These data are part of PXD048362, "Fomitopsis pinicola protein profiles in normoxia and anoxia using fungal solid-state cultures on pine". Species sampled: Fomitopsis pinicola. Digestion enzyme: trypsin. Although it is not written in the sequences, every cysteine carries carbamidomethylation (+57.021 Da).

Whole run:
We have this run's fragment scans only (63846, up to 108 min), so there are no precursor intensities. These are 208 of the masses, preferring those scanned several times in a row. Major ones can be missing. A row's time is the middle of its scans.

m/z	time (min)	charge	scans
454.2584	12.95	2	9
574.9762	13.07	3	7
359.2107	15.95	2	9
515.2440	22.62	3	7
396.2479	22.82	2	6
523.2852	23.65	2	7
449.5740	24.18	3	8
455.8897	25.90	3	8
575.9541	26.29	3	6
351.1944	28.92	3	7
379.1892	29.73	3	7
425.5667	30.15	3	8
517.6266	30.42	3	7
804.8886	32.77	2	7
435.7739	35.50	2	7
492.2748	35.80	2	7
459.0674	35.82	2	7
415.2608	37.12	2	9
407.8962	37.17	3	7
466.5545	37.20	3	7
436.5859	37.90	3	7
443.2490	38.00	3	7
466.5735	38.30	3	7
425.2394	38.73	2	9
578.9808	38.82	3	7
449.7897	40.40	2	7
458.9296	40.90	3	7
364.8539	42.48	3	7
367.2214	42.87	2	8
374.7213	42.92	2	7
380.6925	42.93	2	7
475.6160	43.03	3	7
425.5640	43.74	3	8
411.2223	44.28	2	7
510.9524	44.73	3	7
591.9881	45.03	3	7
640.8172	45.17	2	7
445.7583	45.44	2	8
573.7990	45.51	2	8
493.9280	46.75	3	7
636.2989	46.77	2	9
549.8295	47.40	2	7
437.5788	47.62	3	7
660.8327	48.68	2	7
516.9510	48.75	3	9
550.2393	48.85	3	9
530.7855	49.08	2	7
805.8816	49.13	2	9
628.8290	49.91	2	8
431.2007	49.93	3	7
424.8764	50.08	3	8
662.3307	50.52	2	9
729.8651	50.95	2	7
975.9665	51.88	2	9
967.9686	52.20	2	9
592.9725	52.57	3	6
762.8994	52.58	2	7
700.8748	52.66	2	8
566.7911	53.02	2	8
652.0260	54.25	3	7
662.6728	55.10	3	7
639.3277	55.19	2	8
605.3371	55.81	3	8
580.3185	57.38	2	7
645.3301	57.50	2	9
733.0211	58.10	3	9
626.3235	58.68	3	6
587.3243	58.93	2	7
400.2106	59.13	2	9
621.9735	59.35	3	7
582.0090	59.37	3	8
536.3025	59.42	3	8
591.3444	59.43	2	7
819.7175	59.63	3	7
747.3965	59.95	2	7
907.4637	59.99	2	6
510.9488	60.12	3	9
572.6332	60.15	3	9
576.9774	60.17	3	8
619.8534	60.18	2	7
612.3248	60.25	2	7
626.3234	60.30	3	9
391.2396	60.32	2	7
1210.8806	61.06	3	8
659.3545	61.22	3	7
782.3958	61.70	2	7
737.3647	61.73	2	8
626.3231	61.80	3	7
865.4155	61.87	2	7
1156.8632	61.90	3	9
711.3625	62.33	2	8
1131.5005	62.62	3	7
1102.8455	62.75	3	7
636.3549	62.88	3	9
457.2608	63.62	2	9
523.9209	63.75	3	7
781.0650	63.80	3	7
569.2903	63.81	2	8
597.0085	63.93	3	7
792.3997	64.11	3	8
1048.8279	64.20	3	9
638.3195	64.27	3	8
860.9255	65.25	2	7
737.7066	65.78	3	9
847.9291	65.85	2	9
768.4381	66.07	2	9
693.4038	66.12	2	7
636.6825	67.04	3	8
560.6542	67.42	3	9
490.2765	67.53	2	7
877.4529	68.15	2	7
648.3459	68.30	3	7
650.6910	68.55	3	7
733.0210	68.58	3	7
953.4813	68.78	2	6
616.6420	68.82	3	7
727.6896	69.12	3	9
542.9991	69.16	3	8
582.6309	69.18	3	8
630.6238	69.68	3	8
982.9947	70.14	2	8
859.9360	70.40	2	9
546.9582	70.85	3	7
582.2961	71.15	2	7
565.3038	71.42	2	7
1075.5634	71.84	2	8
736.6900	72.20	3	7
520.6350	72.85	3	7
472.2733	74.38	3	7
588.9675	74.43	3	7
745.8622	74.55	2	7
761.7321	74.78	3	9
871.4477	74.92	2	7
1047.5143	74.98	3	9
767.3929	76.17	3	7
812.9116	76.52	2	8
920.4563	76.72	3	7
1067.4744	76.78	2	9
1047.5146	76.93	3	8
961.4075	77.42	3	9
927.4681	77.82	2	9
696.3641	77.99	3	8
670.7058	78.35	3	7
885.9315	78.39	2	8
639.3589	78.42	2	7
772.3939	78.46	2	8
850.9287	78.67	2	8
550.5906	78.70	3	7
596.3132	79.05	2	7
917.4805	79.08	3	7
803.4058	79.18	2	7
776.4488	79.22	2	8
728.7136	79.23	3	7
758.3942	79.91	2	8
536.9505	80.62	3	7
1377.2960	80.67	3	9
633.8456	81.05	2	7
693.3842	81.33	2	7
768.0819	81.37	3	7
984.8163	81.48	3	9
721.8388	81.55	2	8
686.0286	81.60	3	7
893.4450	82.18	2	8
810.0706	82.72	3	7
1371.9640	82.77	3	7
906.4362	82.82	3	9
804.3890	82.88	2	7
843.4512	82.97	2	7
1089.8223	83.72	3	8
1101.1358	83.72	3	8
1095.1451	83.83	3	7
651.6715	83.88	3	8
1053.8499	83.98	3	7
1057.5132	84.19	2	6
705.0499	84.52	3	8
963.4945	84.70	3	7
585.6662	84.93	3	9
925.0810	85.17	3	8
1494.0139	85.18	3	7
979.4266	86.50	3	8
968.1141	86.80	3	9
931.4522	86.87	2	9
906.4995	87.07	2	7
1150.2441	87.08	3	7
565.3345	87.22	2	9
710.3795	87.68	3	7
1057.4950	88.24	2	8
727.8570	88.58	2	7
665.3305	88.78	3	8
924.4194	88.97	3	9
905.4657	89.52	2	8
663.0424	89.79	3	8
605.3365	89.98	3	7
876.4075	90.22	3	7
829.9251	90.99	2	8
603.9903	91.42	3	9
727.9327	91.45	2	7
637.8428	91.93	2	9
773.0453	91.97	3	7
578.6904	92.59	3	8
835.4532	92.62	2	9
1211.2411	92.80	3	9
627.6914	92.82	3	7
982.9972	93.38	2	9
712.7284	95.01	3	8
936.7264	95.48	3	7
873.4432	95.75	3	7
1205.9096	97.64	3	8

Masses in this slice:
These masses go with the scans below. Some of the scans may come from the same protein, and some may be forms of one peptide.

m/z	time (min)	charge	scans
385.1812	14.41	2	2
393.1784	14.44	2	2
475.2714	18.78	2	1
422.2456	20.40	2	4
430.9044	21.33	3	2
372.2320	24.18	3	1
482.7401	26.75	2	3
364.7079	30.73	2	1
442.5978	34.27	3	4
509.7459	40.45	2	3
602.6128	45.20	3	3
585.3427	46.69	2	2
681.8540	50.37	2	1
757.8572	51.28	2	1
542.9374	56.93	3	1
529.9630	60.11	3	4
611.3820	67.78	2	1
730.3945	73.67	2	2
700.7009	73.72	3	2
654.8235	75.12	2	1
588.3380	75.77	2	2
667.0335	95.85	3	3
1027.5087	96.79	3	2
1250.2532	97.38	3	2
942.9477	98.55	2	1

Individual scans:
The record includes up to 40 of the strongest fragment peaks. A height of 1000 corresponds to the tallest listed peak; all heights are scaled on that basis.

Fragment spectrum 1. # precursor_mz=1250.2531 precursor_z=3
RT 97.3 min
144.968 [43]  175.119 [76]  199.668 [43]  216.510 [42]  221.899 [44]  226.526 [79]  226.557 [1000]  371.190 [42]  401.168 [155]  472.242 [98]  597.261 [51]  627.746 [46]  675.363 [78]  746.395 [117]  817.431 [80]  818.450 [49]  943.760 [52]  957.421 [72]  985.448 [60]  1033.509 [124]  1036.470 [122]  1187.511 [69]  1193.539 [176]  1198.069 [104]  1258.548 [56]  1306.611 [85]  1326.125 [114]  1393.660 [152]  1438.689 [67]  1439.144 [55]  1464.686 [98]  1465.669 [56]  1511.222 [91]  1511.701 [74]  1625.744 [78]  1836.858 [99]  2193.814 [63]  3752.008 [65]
Annotation:
ion	m/z
y_1	175.12
y_5	675.36
y_6	746.40
y_7	817.43
y_9	1033.51
y_10	1193.54
y_11	1306.61
y_12	1393.66
y_13	1464.69
y_17	1836.86
y_25++	1326.13
y_28++	1511.22
b_4	401.17
b_9	985.45
b_6-H2O	597.26
b_14-H2O	1438.69
internal LEQ	371.19
Putative peptide: LGDDVDLEQIAADTHGYVGSDLASLCSEAAMQQIR (confidence 0.90)
From: AAA ATPase (FOMPIDRAFT_1023434, S8FSC3, Fomitopsis schrenkii)

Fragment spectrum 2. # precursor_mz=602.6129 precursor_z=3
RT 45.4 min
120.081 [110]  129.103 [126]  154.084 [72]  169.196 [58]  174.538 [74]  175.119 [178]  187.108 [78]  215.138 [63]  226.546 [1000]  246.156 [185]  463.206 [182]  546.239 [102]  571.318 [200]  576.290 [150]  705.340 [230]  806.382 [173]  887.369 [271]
Annotation:
ion	m/z
y_1	175.12
y_3	463.21
y_4	576.29
y_5	705.34
y_6	806.38
b_9	887.37
imm. F	120.08
Putative peptide: NTHGFSGADLTEICQR (confidence 0.90)
From: AAA ATPase (FOMPIDRAFT_1023434, S8FSC3, Fomitopsis schrenkii)

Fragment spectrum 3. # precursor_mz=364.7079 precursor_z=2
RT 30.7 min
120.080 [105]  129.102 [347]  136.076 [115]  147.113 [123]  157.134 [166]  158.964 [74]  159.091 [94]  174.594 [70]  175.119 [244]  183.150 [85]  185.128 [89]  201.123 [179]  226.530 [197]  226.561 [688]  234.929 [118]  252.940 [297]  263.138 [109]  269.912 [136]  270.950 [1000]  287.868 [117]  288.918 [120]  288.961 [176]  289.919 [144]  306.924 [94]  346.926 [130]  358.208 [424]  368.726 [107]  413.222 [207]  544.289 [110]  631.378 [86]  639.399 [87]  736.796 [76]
Annotation: -
Putative peptide: unassigned

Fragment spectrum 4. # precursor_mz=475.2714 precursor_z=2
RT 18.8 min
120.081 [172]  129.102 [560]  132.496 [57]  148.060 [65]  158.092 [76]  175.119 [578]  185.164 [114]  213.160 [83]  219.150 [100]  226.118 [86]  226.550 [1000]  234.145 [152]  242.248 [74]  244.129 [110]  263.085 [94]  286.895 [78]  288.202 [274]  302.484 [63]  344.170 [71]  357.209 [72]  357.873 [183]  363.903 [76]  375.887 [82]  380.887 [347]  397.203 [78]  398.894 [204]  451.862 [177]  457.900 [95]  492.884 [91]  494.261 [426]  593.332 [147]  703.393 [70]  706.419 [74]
Annotation:
ion	m/z
y_4	494.26
y_5	593.33
y_6	706.42
b_2	244.13
b_3	357.21
y_1-H2O	129.10
b_2-H2O	226.12
imm. F	120.08
Putative peptide: KDIVFEAK (confidence 0.90)
From: Uncharacterized protein (FOMPIDRAFT_124888, S8ETQ4, Fomitopsis schrenkii)

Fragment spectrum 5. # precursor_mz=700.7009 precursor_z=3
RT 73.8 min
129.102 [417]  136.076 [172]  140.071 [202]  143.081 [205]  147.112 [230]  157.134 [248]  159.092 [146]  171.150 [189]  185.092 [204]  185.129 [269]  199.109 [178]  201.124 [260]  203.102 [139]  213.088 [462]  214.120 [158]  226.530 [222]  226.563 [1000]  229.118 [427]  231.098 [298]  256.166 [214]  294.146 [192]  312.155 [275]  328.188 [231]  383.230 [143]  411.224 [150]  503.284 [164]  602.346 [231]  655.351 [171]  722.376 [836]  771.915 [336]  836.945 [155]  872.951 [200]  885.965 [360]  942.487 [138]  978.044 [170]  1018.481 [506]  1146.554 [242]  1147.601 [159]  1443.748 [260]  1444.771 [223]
Annotation:
ion	m/z
y_1	147.11
y_5	503.28
y_6	602.35
y_9	1018.48
y_13	1443.75
y_13++	722.38
y_14++	771.92
y_16++	885.97
b_2	231.10
y_1-H2O	129.10
b_2-H2O	213.09
b_3-H2O	312.16
b_4-H2O	411.22
a_2	203.10
internal PT	199.11
internal TV	201.12
internal VGG	214.12
internal VE	229.12
internal VVE	328.19
imm. W	159.09
Putative peptide: ETVVEVPTVKWDDVGGLEK (confidence 0.90)
From: AAA ATPase (FOMPIDRAFT_1023434, S8FSC3, Fomitopsis schrenkii)

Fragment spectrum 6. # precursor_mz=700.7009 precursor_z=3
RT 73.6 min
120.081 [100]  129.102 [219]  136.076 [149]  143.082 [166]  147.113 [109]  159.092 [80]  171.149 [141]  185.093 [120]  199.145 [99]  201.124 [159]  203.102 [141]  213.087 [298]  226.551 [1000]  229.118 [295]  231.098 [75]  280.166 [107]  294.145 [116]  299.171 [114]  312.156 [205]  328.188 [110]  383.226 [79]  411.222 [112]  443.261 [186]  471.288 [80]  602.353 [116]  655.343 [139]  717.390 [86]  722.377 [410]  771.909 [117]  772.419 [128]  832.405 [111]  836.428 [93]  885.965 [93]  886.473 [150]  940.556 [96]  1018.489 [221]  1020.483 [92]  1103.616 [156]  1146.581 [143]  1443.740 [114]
Same precursor as scan 5 and at about the same time. The peaks in common include that scan's b_2, y_1, y_6, y_9, y_13, y_13++, y_14++ and y_16++.
Annotation:
ion	m/z
y_1	147.11
y_6	602.35
y_7	717.39
y_8	832.41
y_9	1018.49
y_10	1146.58
y_13	1443.74
y_13++	722.38
y_14++	771.91
y_15++	836.43
y_16++	885.97
b_2	231.10
y_1-H2O	129.10
b_2-H2O	213.09
b_3-H2O	312.16
b_4-H2O	411.22
a_2	203.10
internal VVE	328.19
imm. W	159.09
y_16++ iso1	886.47
Putative peptide: ETVVEVPTVKWDDVGGLEK (confidence 0.99)
From: AAA ATPase (FOMPIDRAFT_1023434, S8FSC3, Fomitopsis schrenkii)

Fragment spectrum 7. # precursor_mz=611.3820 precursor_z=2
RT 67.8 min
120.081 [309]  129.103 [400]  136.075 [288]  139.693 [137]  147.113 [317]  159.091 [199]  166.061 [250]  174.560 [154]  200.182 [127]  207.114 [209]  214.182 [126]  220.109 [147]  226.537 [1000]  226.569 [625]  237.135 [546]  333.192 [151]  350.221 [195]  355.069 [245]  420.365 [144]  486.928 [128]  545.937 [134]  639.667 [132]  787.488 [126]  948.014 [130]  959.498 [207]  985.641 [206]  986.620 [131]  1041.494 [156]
Annotation:
ion	m/z
y_1	147.11
y_9	985.64
b_2	237.14
b_3	350.22
y_1-H2O	129.10
Putative peptide: VHLLTLDALVK (confidence 0.90)
From: Rho-GAP domain-containing protein (FOMPIDRAFT_1023391, S8EDN0, Fomitopsis schrenkii)

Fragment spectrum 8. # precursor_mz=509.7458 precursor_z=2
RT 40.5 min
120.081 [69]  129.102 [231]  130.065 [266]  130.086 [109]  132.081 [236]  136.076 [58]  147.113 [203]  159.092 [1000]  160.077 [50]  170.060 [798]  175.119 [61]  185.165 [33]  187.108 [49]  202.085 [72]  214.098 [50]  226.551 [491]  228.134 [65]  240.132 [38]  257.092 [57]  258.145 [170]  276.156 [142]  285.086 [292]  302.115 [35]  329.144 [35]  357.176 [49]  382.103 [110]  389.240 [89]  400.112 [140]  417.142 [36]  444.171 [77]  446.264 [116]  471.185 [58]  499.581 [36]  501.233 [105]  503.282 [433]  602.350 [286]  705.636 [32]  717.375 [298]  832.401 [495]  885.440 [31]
Relative to scan 5, the neutral mass is about 1081.60 Da lighter. Recurring here: that scan's y_1, y_5 and y_6.
Annotation:
ion	m/z
y_1	147.11
y_2	276.16
y_3	389.24
y_4	446.26
y_5	503.28
y_6	602.35
y_7	717.38
y_8	832.40
b_2	302.12
b_3	417.14
y_1-H2O	129.10
y_1-NH3	130.09
y_2-H2O	258.15
p-NH3++	501.23
internal GGL	228.13
internal DVGG	329.14
internal GGLE	357.18
imm. W	159.09
Putative peptide: WDDVGGLEK (confidence 0.99)
From: AAA ATPase (FOMPIDRAFT_1023434, S8FSC3, Fomitopsis schrenkii)

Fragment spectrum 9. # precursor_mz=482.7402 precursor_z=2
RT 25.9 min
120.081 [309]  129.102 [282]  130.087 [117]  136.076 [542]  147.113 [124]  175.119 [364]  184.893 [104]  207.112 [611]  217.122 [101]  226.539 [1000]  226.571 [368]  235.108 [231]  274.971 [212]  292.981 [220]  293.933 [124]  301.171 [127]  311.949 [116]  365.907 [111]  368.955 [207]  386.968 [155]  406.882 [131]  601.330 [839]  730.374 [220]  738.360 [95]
Annotation:
ion	m/z
y_1	175.12
y_5	601.33
y_5++	301.17
y_6	730.37
b_2	235.11
a_2	207.11
imm. Y	136.08
Putative peptide: AYEPSLER (confidence 0.90)
From: Rho-GAP domain-containing protein (FOMPIDRAFT_1023391, S8EDN0, Fomitopsis schrenkii)

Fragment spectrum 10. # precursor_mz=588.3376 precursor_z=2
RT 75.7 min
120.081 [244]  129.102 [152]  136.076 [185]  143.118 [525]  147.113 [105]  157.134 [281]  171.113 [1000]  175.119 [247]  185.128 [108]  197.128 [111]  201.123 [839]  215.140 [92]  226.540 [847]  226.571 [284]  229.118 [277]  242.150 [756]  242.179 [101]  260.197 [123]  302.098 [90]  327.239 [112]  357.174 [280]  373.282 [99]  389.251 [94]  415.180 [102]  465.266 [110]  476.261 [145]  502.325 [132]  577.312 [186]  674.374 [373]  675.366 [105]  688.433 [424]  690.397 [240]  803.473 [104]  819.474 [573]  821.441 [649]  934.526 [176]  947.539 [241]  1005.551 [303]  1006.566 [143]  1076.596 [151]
Annotation:
ion	m/z
y_1	147.11
y_2	260.20
y_3	373.28
y_4	502.33
y_6	674.37
y_7	821.44
y_8	934.53
y_10	1076.60
b_2	171.11
b_3	242.15
y_1-H2O	129.10
a_2	143.12
internal AL-CO	157.13
internal AL	185.13
internal GDE	302.10
internal GDEL	415.18
imm. F	120.08
Putative peptide: VAALFGDELLK (confidence 0.99)
From: Oxidoreductase AflY (FOMPIDRAFT_1025427, S8FCW0, Fomitopsis schrenkii)
Probably co-isolated: LGAELLTPFGR (2+), giving y_1 175.12, y_4 476.26, y_5 577.31, y_6 690.40, y_7 803.47

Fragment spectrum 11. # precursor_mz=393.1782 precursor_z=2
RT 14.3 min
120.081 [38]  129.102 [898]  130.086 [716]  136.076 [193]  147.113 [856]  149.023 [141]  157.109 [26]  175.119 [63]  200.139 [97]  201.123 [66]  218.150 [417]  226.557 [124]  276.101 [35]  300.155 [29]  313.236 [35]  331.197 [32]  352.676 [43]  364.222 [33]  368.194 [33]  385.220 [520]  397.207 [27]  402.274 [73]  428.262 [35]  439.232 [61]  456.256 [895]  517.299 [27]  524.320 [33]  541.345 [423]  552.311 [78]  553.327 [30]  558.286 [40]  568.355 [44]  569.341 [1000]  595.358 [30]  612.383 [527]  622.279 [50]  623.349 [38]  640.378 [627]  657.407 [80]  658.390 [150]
Annotation:
ion	m/z
y_1	147.11
y_3	331.20
y_6	622.28
y_1-H2O	129.10
y_1-NH3	130.09
y_6-CH4SO	558.29
imm. Y	136.08
Putative peptide: YGM[+15.9949]SPSK (confidence 0.90)
From: AAA ATPase (FOMPIDRAFT_1023434, S8FSC3, Fomitopsis schrenkii)

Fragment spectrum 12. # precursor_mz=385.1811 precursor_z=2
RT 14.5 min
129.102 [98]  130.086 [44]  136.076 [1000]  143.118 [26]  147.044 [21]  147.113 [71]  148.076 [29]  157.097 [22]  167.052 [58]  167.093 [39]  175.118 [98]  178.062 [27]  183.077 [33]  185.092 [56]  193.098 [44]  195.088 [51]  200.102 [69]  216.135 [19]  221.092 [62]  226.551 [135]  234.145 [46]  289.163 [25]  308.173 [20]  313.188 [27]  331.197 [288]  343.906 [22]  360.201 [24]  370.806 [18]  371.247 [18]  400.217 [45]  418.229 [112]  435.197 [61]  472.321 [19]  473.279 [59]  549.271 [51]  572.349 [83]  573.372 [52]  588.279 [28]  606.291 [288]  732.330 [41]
Against scan 11, this peptide measures about 15.99 Da lighter. Shared peaks include that scan's y_1 and y_3. Moved by the same mass: scan 11's y_6 to 606.29.
Annotation:
ion	m/z
y_1	147.11
y_2	234.15
y_3	331.20
y_4	418.23
y_5	549.27
y_6	606.29
b_2	221.09
y_1-H2O	129.10
y_1-NH3	130.09
y_2-H2O	216.14
y_3-H2O	313.19
y_4-H2O	400.22
y_6-H2O	588.28
a_2	193.10
internal SP-CO	157.10
internal SP	185.09
imm. Y	136.08
Putative peptide: YGMSPSK (confidence 0.99)
From: AAA ATPase (FOMPIDRAFT_1023434, S8FSC3, Fomitopsis schrenkii)

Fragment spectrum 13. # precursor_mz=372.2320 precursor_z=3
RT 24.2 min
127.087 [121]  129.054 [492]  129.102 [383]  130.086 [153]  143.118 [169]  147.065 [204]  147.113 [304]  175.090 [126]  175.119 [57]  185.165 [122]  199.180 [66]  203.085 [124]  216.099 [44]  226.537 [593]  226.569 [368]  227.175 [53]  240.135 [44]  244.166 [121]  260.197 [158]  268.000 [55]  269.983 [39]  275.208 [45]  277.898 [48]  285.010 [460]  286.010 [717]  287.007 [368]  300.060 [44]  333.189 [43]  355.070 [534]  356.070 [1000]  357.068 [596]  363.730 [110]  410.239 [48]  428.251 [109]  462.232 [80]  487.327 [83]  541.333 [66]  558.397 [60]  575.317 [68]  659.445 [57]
Annotation: -
Putative peptide: unidentified

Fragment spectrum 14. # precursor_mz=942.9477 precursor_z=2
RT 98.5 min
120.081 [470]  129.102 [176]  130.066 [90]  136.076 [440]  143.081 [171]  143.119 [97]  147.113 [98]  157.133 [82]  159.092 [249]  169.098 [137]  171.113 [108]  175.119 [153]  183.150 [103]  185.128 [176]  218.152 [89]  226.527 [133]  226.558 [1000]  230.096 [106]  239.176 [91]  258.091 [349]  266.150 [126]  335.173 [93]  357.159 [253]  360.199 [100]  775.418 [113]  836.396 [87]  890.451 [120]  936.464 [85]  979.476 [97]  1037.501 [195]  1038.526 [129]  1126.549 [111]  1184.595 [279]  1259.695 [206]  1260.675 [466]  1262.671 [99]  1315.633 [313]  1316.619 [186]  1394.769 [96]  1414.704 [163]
Annotation:
ion	m/z
y_1	147.11
y_2	218.15
y_7	775.42
y_8	890.45
y_9	1037.50
y_10	1184.60
y_11	1315.63
y_12	1414.70
y_14++	836.40
b_2	143.08
y_1-H2O	129.10
internal PCV	357.16
imm. F	120.08
Putative peptide: AAAPCVMFFDELDSIAK (confidence 0.99)
From: AAA ATPase (FOMPIDRAFT_1023434, S8FSC3, Fomitopsis schrenkii)

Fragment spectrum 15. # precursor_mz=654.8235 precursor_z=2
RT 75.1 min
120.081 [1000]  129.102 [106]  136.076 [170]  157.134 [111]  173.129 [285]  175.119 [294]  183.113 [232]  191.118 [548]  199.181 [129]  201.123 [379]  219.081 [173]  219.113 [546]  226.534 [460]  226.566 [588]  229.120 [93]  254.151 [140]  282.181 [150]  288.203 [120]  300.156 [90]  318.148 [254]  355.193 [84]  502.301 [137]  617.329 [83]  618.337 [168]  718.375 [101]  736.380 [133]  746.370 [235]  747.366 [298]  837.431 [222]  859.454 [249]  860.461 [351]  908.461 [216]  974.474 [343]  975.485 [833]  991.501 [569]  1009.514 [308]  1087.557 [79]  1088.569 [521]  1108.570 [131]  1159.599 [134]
Annotation:
ion	m/z
y_1	175.12
y_2	288.20
y_5	736.38
y_6	837.43
y_8	991.50
b_2	219.08
b_3	318.15
y_5-H2O	718.38
y_8-NH3	974.47
b_3-CH4SO	254.15
imm. F	120.08
Putative peptide: M[+15.9949]AVPGTFWDLR (confidence 0.99)
From: Oxidoreductase AflY (FOMPIDRAFT_1025427, S8FCW0, Fomitopsis schrenkii)
Probably co-isolated: FAIDLEDEVVR (2+), giving b_2 219.11, y_4 502.30, y_5 617.33, y_6 746.37, y_7 859.45

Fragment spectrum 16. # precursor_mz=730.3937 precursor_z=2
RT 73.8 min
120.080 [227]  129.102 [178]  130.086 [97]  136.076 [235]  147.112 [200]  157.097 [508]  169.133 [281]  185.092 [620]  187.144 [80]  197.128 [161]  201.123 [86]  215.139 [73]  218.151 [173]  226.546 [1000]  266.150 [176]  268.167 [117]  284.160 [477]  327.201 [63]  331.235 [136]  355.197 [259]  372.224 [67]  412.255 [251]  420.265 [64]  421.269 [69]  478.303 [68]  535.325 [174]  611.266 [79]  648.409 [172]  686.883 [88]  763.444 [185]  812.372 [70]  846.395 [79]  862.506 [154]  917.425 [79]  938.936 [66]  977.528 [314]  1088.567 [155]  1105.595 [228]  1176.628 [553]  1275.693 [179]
Annotation:
ion	m/z
y_1	147.11
y_2	218.15
y_3	331.24
y_4	478.30
y_5	535.33
y_6	648.41
y_7	763.44
y_8	862.51
y_9	977.53
y_10	1105.60
y_11	1176.63
y_12	1275.69
y_13++	686.88
b_2	185.09
b_3	284.16
b_4	355.20
b_8	812.37
y_1-H2O	129.10
y_1-NH3	130.09
y_2-NH3	201.12
y_10-NH3	1088.57
b_3-H2O	266.15
a_2	157.10
a_4	327.20
internal PV-CO	169.13
internal PV	197.13
internal PVA	268.17
imm. F	120.08
Putative peptide: SPVAQDVDLGFLAK (confidence 0.99)
From: AAA ATPase (FOMPIDRAFT_1023434, S8FSC3, Fomitopsis schrenkii)

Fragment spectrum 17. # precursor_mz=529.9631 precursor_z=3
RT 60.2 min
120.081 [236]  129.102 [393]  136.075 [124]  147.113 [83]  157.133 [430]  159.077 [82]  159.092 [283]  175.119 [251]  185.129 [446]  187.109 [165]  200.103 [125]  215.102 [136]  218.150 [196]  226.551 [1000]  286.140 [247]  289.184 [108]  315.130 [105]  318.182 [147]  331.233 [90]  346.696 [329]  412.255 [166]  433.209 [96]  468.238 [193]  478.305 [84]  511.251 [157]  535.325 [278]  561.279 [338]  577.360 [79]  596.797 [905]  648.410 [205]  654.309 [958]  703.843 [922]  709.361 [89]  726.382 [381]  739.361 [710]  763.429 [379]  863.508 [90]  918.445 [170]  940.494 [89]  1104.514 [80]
Compared with scan 16, this peptide measures about 128.09 Da heavier. The peaks in common include that scan's y_1, y_2, y_3, y_4, y_5, y_6 and y_7. Moved by the same mass: that scan's b_3 to 412.26 (b_4 here).
Annotation:
ion	m/z
y_1	147.11
y_2	218.15
y_3	331.23
y_4	478.31
y_5	535.33
y_6	648.41
y_7	763.43
b_4	412.26
b_7	726.38
y_1-H2O	129.10
b_7-NH3	709.36
imm. F	120.08
Putative peptide: KSPVAQDVDLGFLAK (confidence 0.99)
From: AAA ATPase (FOMPIDRAFT_1023434, S8FSC3, Fomitopsis schrenkii)

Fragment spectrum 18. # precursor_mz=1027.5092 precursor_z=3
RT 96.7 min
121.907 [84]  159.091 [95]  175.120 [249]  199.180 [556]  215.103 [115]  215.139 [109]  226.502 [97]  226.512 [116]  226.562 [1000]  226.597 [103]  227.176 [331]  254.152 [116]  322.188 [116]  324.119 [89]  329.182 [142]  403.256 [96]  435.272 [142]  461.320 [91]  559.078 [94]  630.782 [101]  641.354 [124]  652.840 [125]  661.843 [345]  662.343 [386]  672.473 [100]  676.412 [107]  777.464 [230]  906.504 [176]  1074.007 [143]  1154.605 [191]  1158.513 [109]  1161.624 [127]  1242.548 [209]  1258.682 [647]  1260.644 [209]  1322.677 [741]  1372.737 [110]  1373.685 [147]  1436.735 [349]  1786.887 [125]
Annotation:
ion	m/z
y_1	175.12
y_2	322.19
y_3	435.27
y_5	676.41
y_6	777.46
y_7	906.50
y_11	1322.68
y_11++	661.84
y_12	1436.74
b_2	227.18
b_6	641.35
y_10-CH4SO	1161.62
y_11-CH4SO	1258.68
y_11-H2O++	652.84
b_12-H2O	1242.55
a_2	199.18
internal VD	215.10
internal TL	215.14
internal TLN	329.18
y_11++ iso1	662.34
Putative peptide: LIVDEATSDDNSVATLNPATM[+15.9949]ETLQLFR (confidence 0.90)
From: AAA ATPase (FOMPIDRAFT_1023434, S8FSC3, Fomitopsis schrenkii)

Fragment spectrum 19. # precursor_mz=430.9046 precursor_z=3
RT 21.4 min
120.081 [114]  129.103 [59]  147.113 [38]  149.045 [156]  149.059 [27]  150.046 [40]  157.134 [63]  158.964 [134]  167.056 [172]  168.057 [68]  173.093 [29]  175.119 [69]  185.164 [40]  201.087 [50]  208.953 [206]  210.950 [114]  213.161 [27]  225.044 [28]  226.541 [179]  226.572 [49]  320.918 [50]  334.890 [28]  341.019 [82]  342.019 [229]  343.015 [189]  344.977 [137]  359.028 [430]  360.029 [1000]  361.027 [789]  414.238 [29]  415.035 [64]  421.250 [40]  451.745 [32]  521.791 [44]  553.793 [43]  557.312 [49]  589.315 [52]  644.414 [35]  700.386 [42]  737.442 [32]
Annotation:
ion	m/z
y_1	175.12
y_5	700.39
y_7++	451.75
y_9++	553.79
y_10++	589.32
y_6-CH4SO	737.44
y_9-CH4SO++	521.79
y_10-CH4SO++	557.31
a_2	157.13
imm. F	120.08
Putative peptide: IAGFTTHLM[+15.9949]KR (confidence 0.90)
From: 40S ribosomal protein S17 (DAEQUDRAFT_699665, A0A165L032, Daedalea quercina)

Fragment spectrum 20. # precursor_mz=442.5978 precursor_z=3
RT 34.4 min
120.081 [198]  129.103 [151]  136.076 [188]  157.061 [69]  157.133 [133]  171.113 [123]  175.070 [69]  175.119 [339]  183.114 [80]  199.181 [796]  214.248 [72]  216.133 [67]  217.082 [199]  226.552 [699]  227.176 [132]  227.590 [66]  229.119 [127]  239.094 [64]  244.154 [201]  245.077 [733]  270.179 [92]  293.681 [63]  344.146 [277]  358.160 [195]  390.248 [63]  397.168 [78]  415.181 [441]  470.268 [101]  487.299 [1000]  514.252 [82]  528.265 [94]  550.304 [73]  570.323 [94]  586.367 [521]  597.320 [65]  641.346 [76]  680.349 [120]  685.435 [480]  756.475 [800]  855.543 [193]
Annotation:
ion	m/z
y_1	175.12
y_3	390.25
y_4	487.30
y_4++	244.15
y_5	586.37
y_6	685.44
y_7	756.48
y_8	855.54
y_10++	550.30
b_2	227.18
b_5	570.32
b_6	641.35
y_4-NH3	470.27
a_2	199.18
internal VA	171.11
internal SK	216.13
internal DE-CO	217.08
internal ID	229.12
internal DE	245.08
internal VAV	270.18
internal DEV	344.15
internal IDE	358.16
internal DEVA	415.18
Putative peptide: IIDEVAVVPSKR (confidence 0.99)
From: 40S ribosomal protein S17 (DAEQUDRAFT_699665, A0A165L032, Daedalea quercina)

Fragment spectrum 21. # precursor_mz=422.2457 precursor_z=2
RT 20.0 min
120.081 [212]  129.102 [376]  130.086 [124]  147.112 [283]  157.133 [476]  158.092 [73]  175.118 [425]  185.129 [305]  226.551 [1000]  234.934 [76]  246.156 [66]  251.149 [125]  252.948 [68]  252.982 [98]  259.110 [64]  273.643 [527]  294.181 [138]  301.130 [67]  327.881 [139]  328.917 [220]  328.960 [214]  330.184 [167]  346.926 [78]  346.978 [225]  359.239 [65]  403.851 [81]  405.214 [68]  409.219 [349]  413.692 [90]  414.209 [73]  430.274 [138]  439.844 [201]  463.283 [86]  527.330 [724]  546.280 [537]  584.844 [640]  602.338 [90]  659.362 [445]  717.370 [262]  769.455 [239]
Annotation:
ion	m/z
y_1	175.12
y_2	246.16
y_3	409.22
y_4	546.28
y_4++	273.64
y_5	659.36
y_5++	330.18
b_2	185.13
y_1-NH3	158.09
a_2	157.13
Putative peptide: ALLHYAR (confidence 0.90)
From: Oxidoreductase AflY (FOMPIDRAFT_1025427, S8FCW0, Fomitopsis schrenkii)

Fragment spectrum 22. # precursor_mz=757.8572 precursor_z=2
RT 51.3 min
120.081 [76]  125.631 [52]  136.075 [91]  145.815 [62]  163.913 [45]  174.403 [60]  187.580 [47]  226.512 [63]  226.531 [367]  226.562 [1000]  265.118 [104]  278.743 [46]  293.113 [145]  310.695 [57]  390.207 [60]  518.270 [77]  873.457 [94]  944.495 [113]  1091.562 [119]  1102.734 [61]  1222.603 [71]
Annotation:
ion	m/z
y_3	390.21
y_4	518.27
y_7	873.46
y_8	944.50
y_9	1091.56
y_10	1222.60
b_2	293.11
a_2	265.12
imm. F	120.08
imm. Y	136.08
Putative peptide: YEMFAQNLQQSR (confidence 0.99)
From: AAA ATPase (FOMPIDRAFT_1023434, S8FSC3, Fomitopsis schrenkii)

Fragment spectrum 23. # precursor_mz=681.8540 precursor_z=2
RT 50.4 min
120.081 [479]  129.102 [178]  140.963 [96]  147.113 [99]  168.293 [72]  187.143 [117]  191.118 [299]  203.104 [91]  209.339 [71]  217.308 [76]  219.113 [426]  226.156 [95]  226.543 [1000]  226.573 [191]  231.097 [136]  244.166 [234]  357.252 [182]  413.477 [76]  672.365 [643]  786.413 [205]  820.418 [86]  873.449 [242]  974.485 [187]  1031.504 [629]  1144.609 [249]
Annotation:
ion	m/z
y_6	672.37
y_7	786.41
y_8	873.45
y_9	974.49
y_10	1031.50
y_11	1144.61
b_2	219.11
a_2	191.12
imm. F	120.08
Putative peptide: FALGTSNPSALRE (confidence 0.99)
From: AAA ATPase (FOMPIDRAFT_1023434, S8FSC3, Fomitopsis schrenkii)

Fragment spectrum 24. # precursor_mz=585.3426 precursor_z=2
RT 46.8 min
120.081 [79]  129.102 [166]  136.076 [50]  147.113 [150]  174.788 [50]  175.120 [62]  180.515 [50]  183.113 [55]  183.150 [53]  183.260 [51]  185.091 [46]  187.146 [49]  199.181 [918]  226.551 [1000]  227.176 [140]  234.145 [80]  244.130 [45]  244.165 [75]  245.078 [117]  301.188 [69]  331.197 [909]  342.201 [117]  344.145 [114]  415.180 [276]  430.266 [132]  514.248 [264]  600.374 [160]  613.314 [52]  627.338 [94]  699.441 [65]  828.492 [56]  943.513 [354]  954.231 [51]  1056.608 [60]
Relative to scan 20, the neutral mass is about 156.10 Da lighter. The peaks in common include that scan's b_2. Moved by the same mass: scan 20's y_3 to 234.15 (y_2 here), y_4 to 331.20 (y_3 here), y_5 to 430.27 (y_4 here), y_7 to 600.37 (y_6 here), y_8 to 699.44 (y_7 here).
Annotation:
ion	m/z
y_1	147.11
y_2	234.15
y_3	331.20
y_4	430.27
y_6	600.37
y_7	699.44
y_8	828.49
y_9	943.51
b_2	227.18
b_3	342.20
y_1-H2O	129.10
a_2	199.18
internal PS	185.09
internal DE	245.08
internal DEV	344.15
internal DEVA	415.18
Putative peptide: IIDEVAVVPSK (confidence 0.99)
From: 40S ribosomal protein S17 (DAEQUDRAFT_699665, A0A165L032, Daedalea quercina)

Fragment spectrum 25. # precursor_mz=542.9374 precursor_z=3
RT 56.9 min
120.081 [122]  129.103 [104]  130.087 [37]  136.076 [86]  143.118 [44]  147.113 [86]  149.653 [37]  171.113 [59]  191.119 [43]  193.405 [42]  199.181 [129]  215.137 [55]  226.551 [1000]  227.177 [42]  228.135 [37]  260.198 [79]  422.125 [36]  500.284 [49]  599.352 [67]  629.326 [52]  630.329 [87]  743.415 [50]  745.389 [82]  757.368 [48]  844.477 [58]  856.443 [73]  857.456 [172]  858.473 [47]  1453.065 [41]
Annotation:
ion	m/z
y_1	147.11
y_2	260.20
y_6	745.39
y_13++	757.37
b_2	171.11
y_1-H2O	129.10
y_1-NH3	130.09
y_5-H2O	630.33
a_2	143.12
Putative peptide: LGDM[+15.9949]VNVHPCLDIK (confidence 0.90)
From: AAA ATPase (FOMPIDRAFT_1023434, S8FSC3, Fomitopsis schrenkii)

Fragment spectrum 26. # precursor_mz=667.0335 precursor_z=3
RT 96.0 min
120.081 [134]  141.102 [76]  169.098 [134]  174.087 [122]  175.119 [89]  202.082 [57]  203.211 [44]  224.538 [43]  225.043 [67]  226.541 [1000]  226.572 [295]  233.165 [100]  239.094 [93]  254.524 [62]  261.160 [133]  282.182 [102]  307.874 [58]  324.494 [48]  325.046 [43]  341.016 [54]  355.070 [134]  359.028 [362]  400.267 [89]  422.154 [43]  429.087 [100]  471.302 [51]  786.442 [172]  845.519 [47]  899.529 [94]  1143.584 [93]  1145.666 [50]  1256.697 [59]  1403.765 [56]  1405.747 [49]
Annotation:
ion	m/z
y_1	175.12
y_3	400.27
y_4	471.30
y_7	786.44
y_8	899.53
y_10	1143.58
y_11	1256.70
y_12	1403.77
b_2	202.08
a_2	174.09
internal PAI	282.18
imm. F	120.08
Putative peptide: NSPAIIFIDEIDSIAPKR (confidence 0.99)
From: AAA ATPase (FOMPIDRAFT_1023434, S8FSC3, Fomitopsis schrenkii)

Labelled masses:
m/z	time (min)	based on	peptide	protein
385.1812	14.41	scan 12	YGMSPSK	AAA ATPase (S8FSC3)
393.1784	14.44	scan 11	YGM[+15.9949]SPSK	AAA ATPase (S8FSC3)
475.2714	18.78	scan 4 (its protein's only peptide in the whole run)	KDIVFEAK	Uncharacterized protein (S8ETQ4) (rests on one peptide)
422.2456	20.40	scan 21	ALLHYAR	Oxidoreductase AflY (S8FCW0)
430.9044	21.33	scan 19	IAGFTTHLM[+15.9949]KR	40S ribosomal protein S17 (A0A165L032)
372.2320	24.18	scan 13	unassigned	-
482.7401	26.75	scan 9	AYEPSLER	Rho-GAP domain-containing protein (S8EDN0)
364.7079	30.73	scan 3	unassigned	-
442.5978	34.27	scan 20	IIDEVAVVPSKR	40S ribosomal protein S17 (A0A165L032)
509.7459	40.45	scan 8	WDDVGGLEK	AAA ATPase (S8FSC3)
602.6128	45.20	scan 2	NTHGFSGADLTEICQR	AAA ATPase (S8FSC3)
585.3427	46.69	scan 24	IIDEVAVVPSK	40S ribosomal protein S17 (A0A165L032)
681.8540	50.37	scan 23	FALGTSNPSALRE	AAA ATPase (S8FSC3)
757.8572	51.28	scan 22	YEMFAQNLQQSR	AAA ATPase (S8FSC3)
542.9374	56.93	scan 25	LGDM[+15.9949]VNVHPCLDIK	AAA ATPase (S8FSC3)
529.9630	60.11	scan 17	KSPVAQDVDLGFLAK	AAA ATPase (S8FSC3)
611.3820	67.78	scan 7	VHLLTLDALVK	Rho-GAP domain-containing protein (S8EDN0)
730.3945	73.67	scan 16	SPVAQDVDLGFLAK	AAA ATPase (S8FSC3)
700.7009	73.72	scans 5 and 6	ETVVEVPTVKWDDVGGLEK	AAA ATPase (S8FSC3)
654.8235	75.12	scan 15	M[+15.9949]AVPGTFWDLR	Oxidoreductase AflY (S8FCW0)
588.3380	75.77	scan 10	VAALFGDELLK	Oxidoreductase AflY (S8FCW0)
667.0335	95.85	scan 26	NSPAIIFIDEIDSIAPKR	AAA ATPase (S8FSC3)
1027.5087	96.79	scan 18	LIVDEATSDDNSVATLNPATM[+15.9949]ETLQLFR	AAA ATPase (S8FSC3)
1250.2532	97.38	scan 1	LGDDVDLEQIAADTHGYVGSDLASLCSEAAMQQIR	AAA ATPase (S8FSC3)
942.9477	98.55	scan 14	AAAPCVMFFDELDSIAK	AAA ATPase (S8FSC3)

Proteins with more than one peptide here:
- Scans 1, 2, 5, 6, 8, 11, 12, 14, 16, 17, 18, 22, 23, 25 and 26: 13 peptides of AAA ATPase (FOMPIDRAFT_1023434, S8FSC3, Fomitopsis schrenkii). These scans cover residues 36-63, 106-119, 306-323, 400-434, 464-494, 516-522, 578-594, 673-703 and 774-785 of its 823 residues.
- Scans 7 and 9: 2 peptides of Rho-GAP domain-containing protein (FOMPIDRAFT_1023391, S8EDN0, Fomitopsis schrenkii). These scans cover residues 501-508 and 700-710 of its 1117 residues.
- Scans 10, 15 and 21: 3 peptides of Oxidoreductase AflY (FOMPIDRAFT_1025427, S8FCW0, Fomitopsis schrenkii). These scans cover residues 282-292, 436-442 and 478-488 of its 492 residues.
- Scans 19, 20 and 24: 3 peptides of 40S ribosomal protein S17 (DAEQUDRAFT_699665, A0A165L032, Daedalea quercina). These scans cover residues 34-45 and 50-60 of its 144 residues.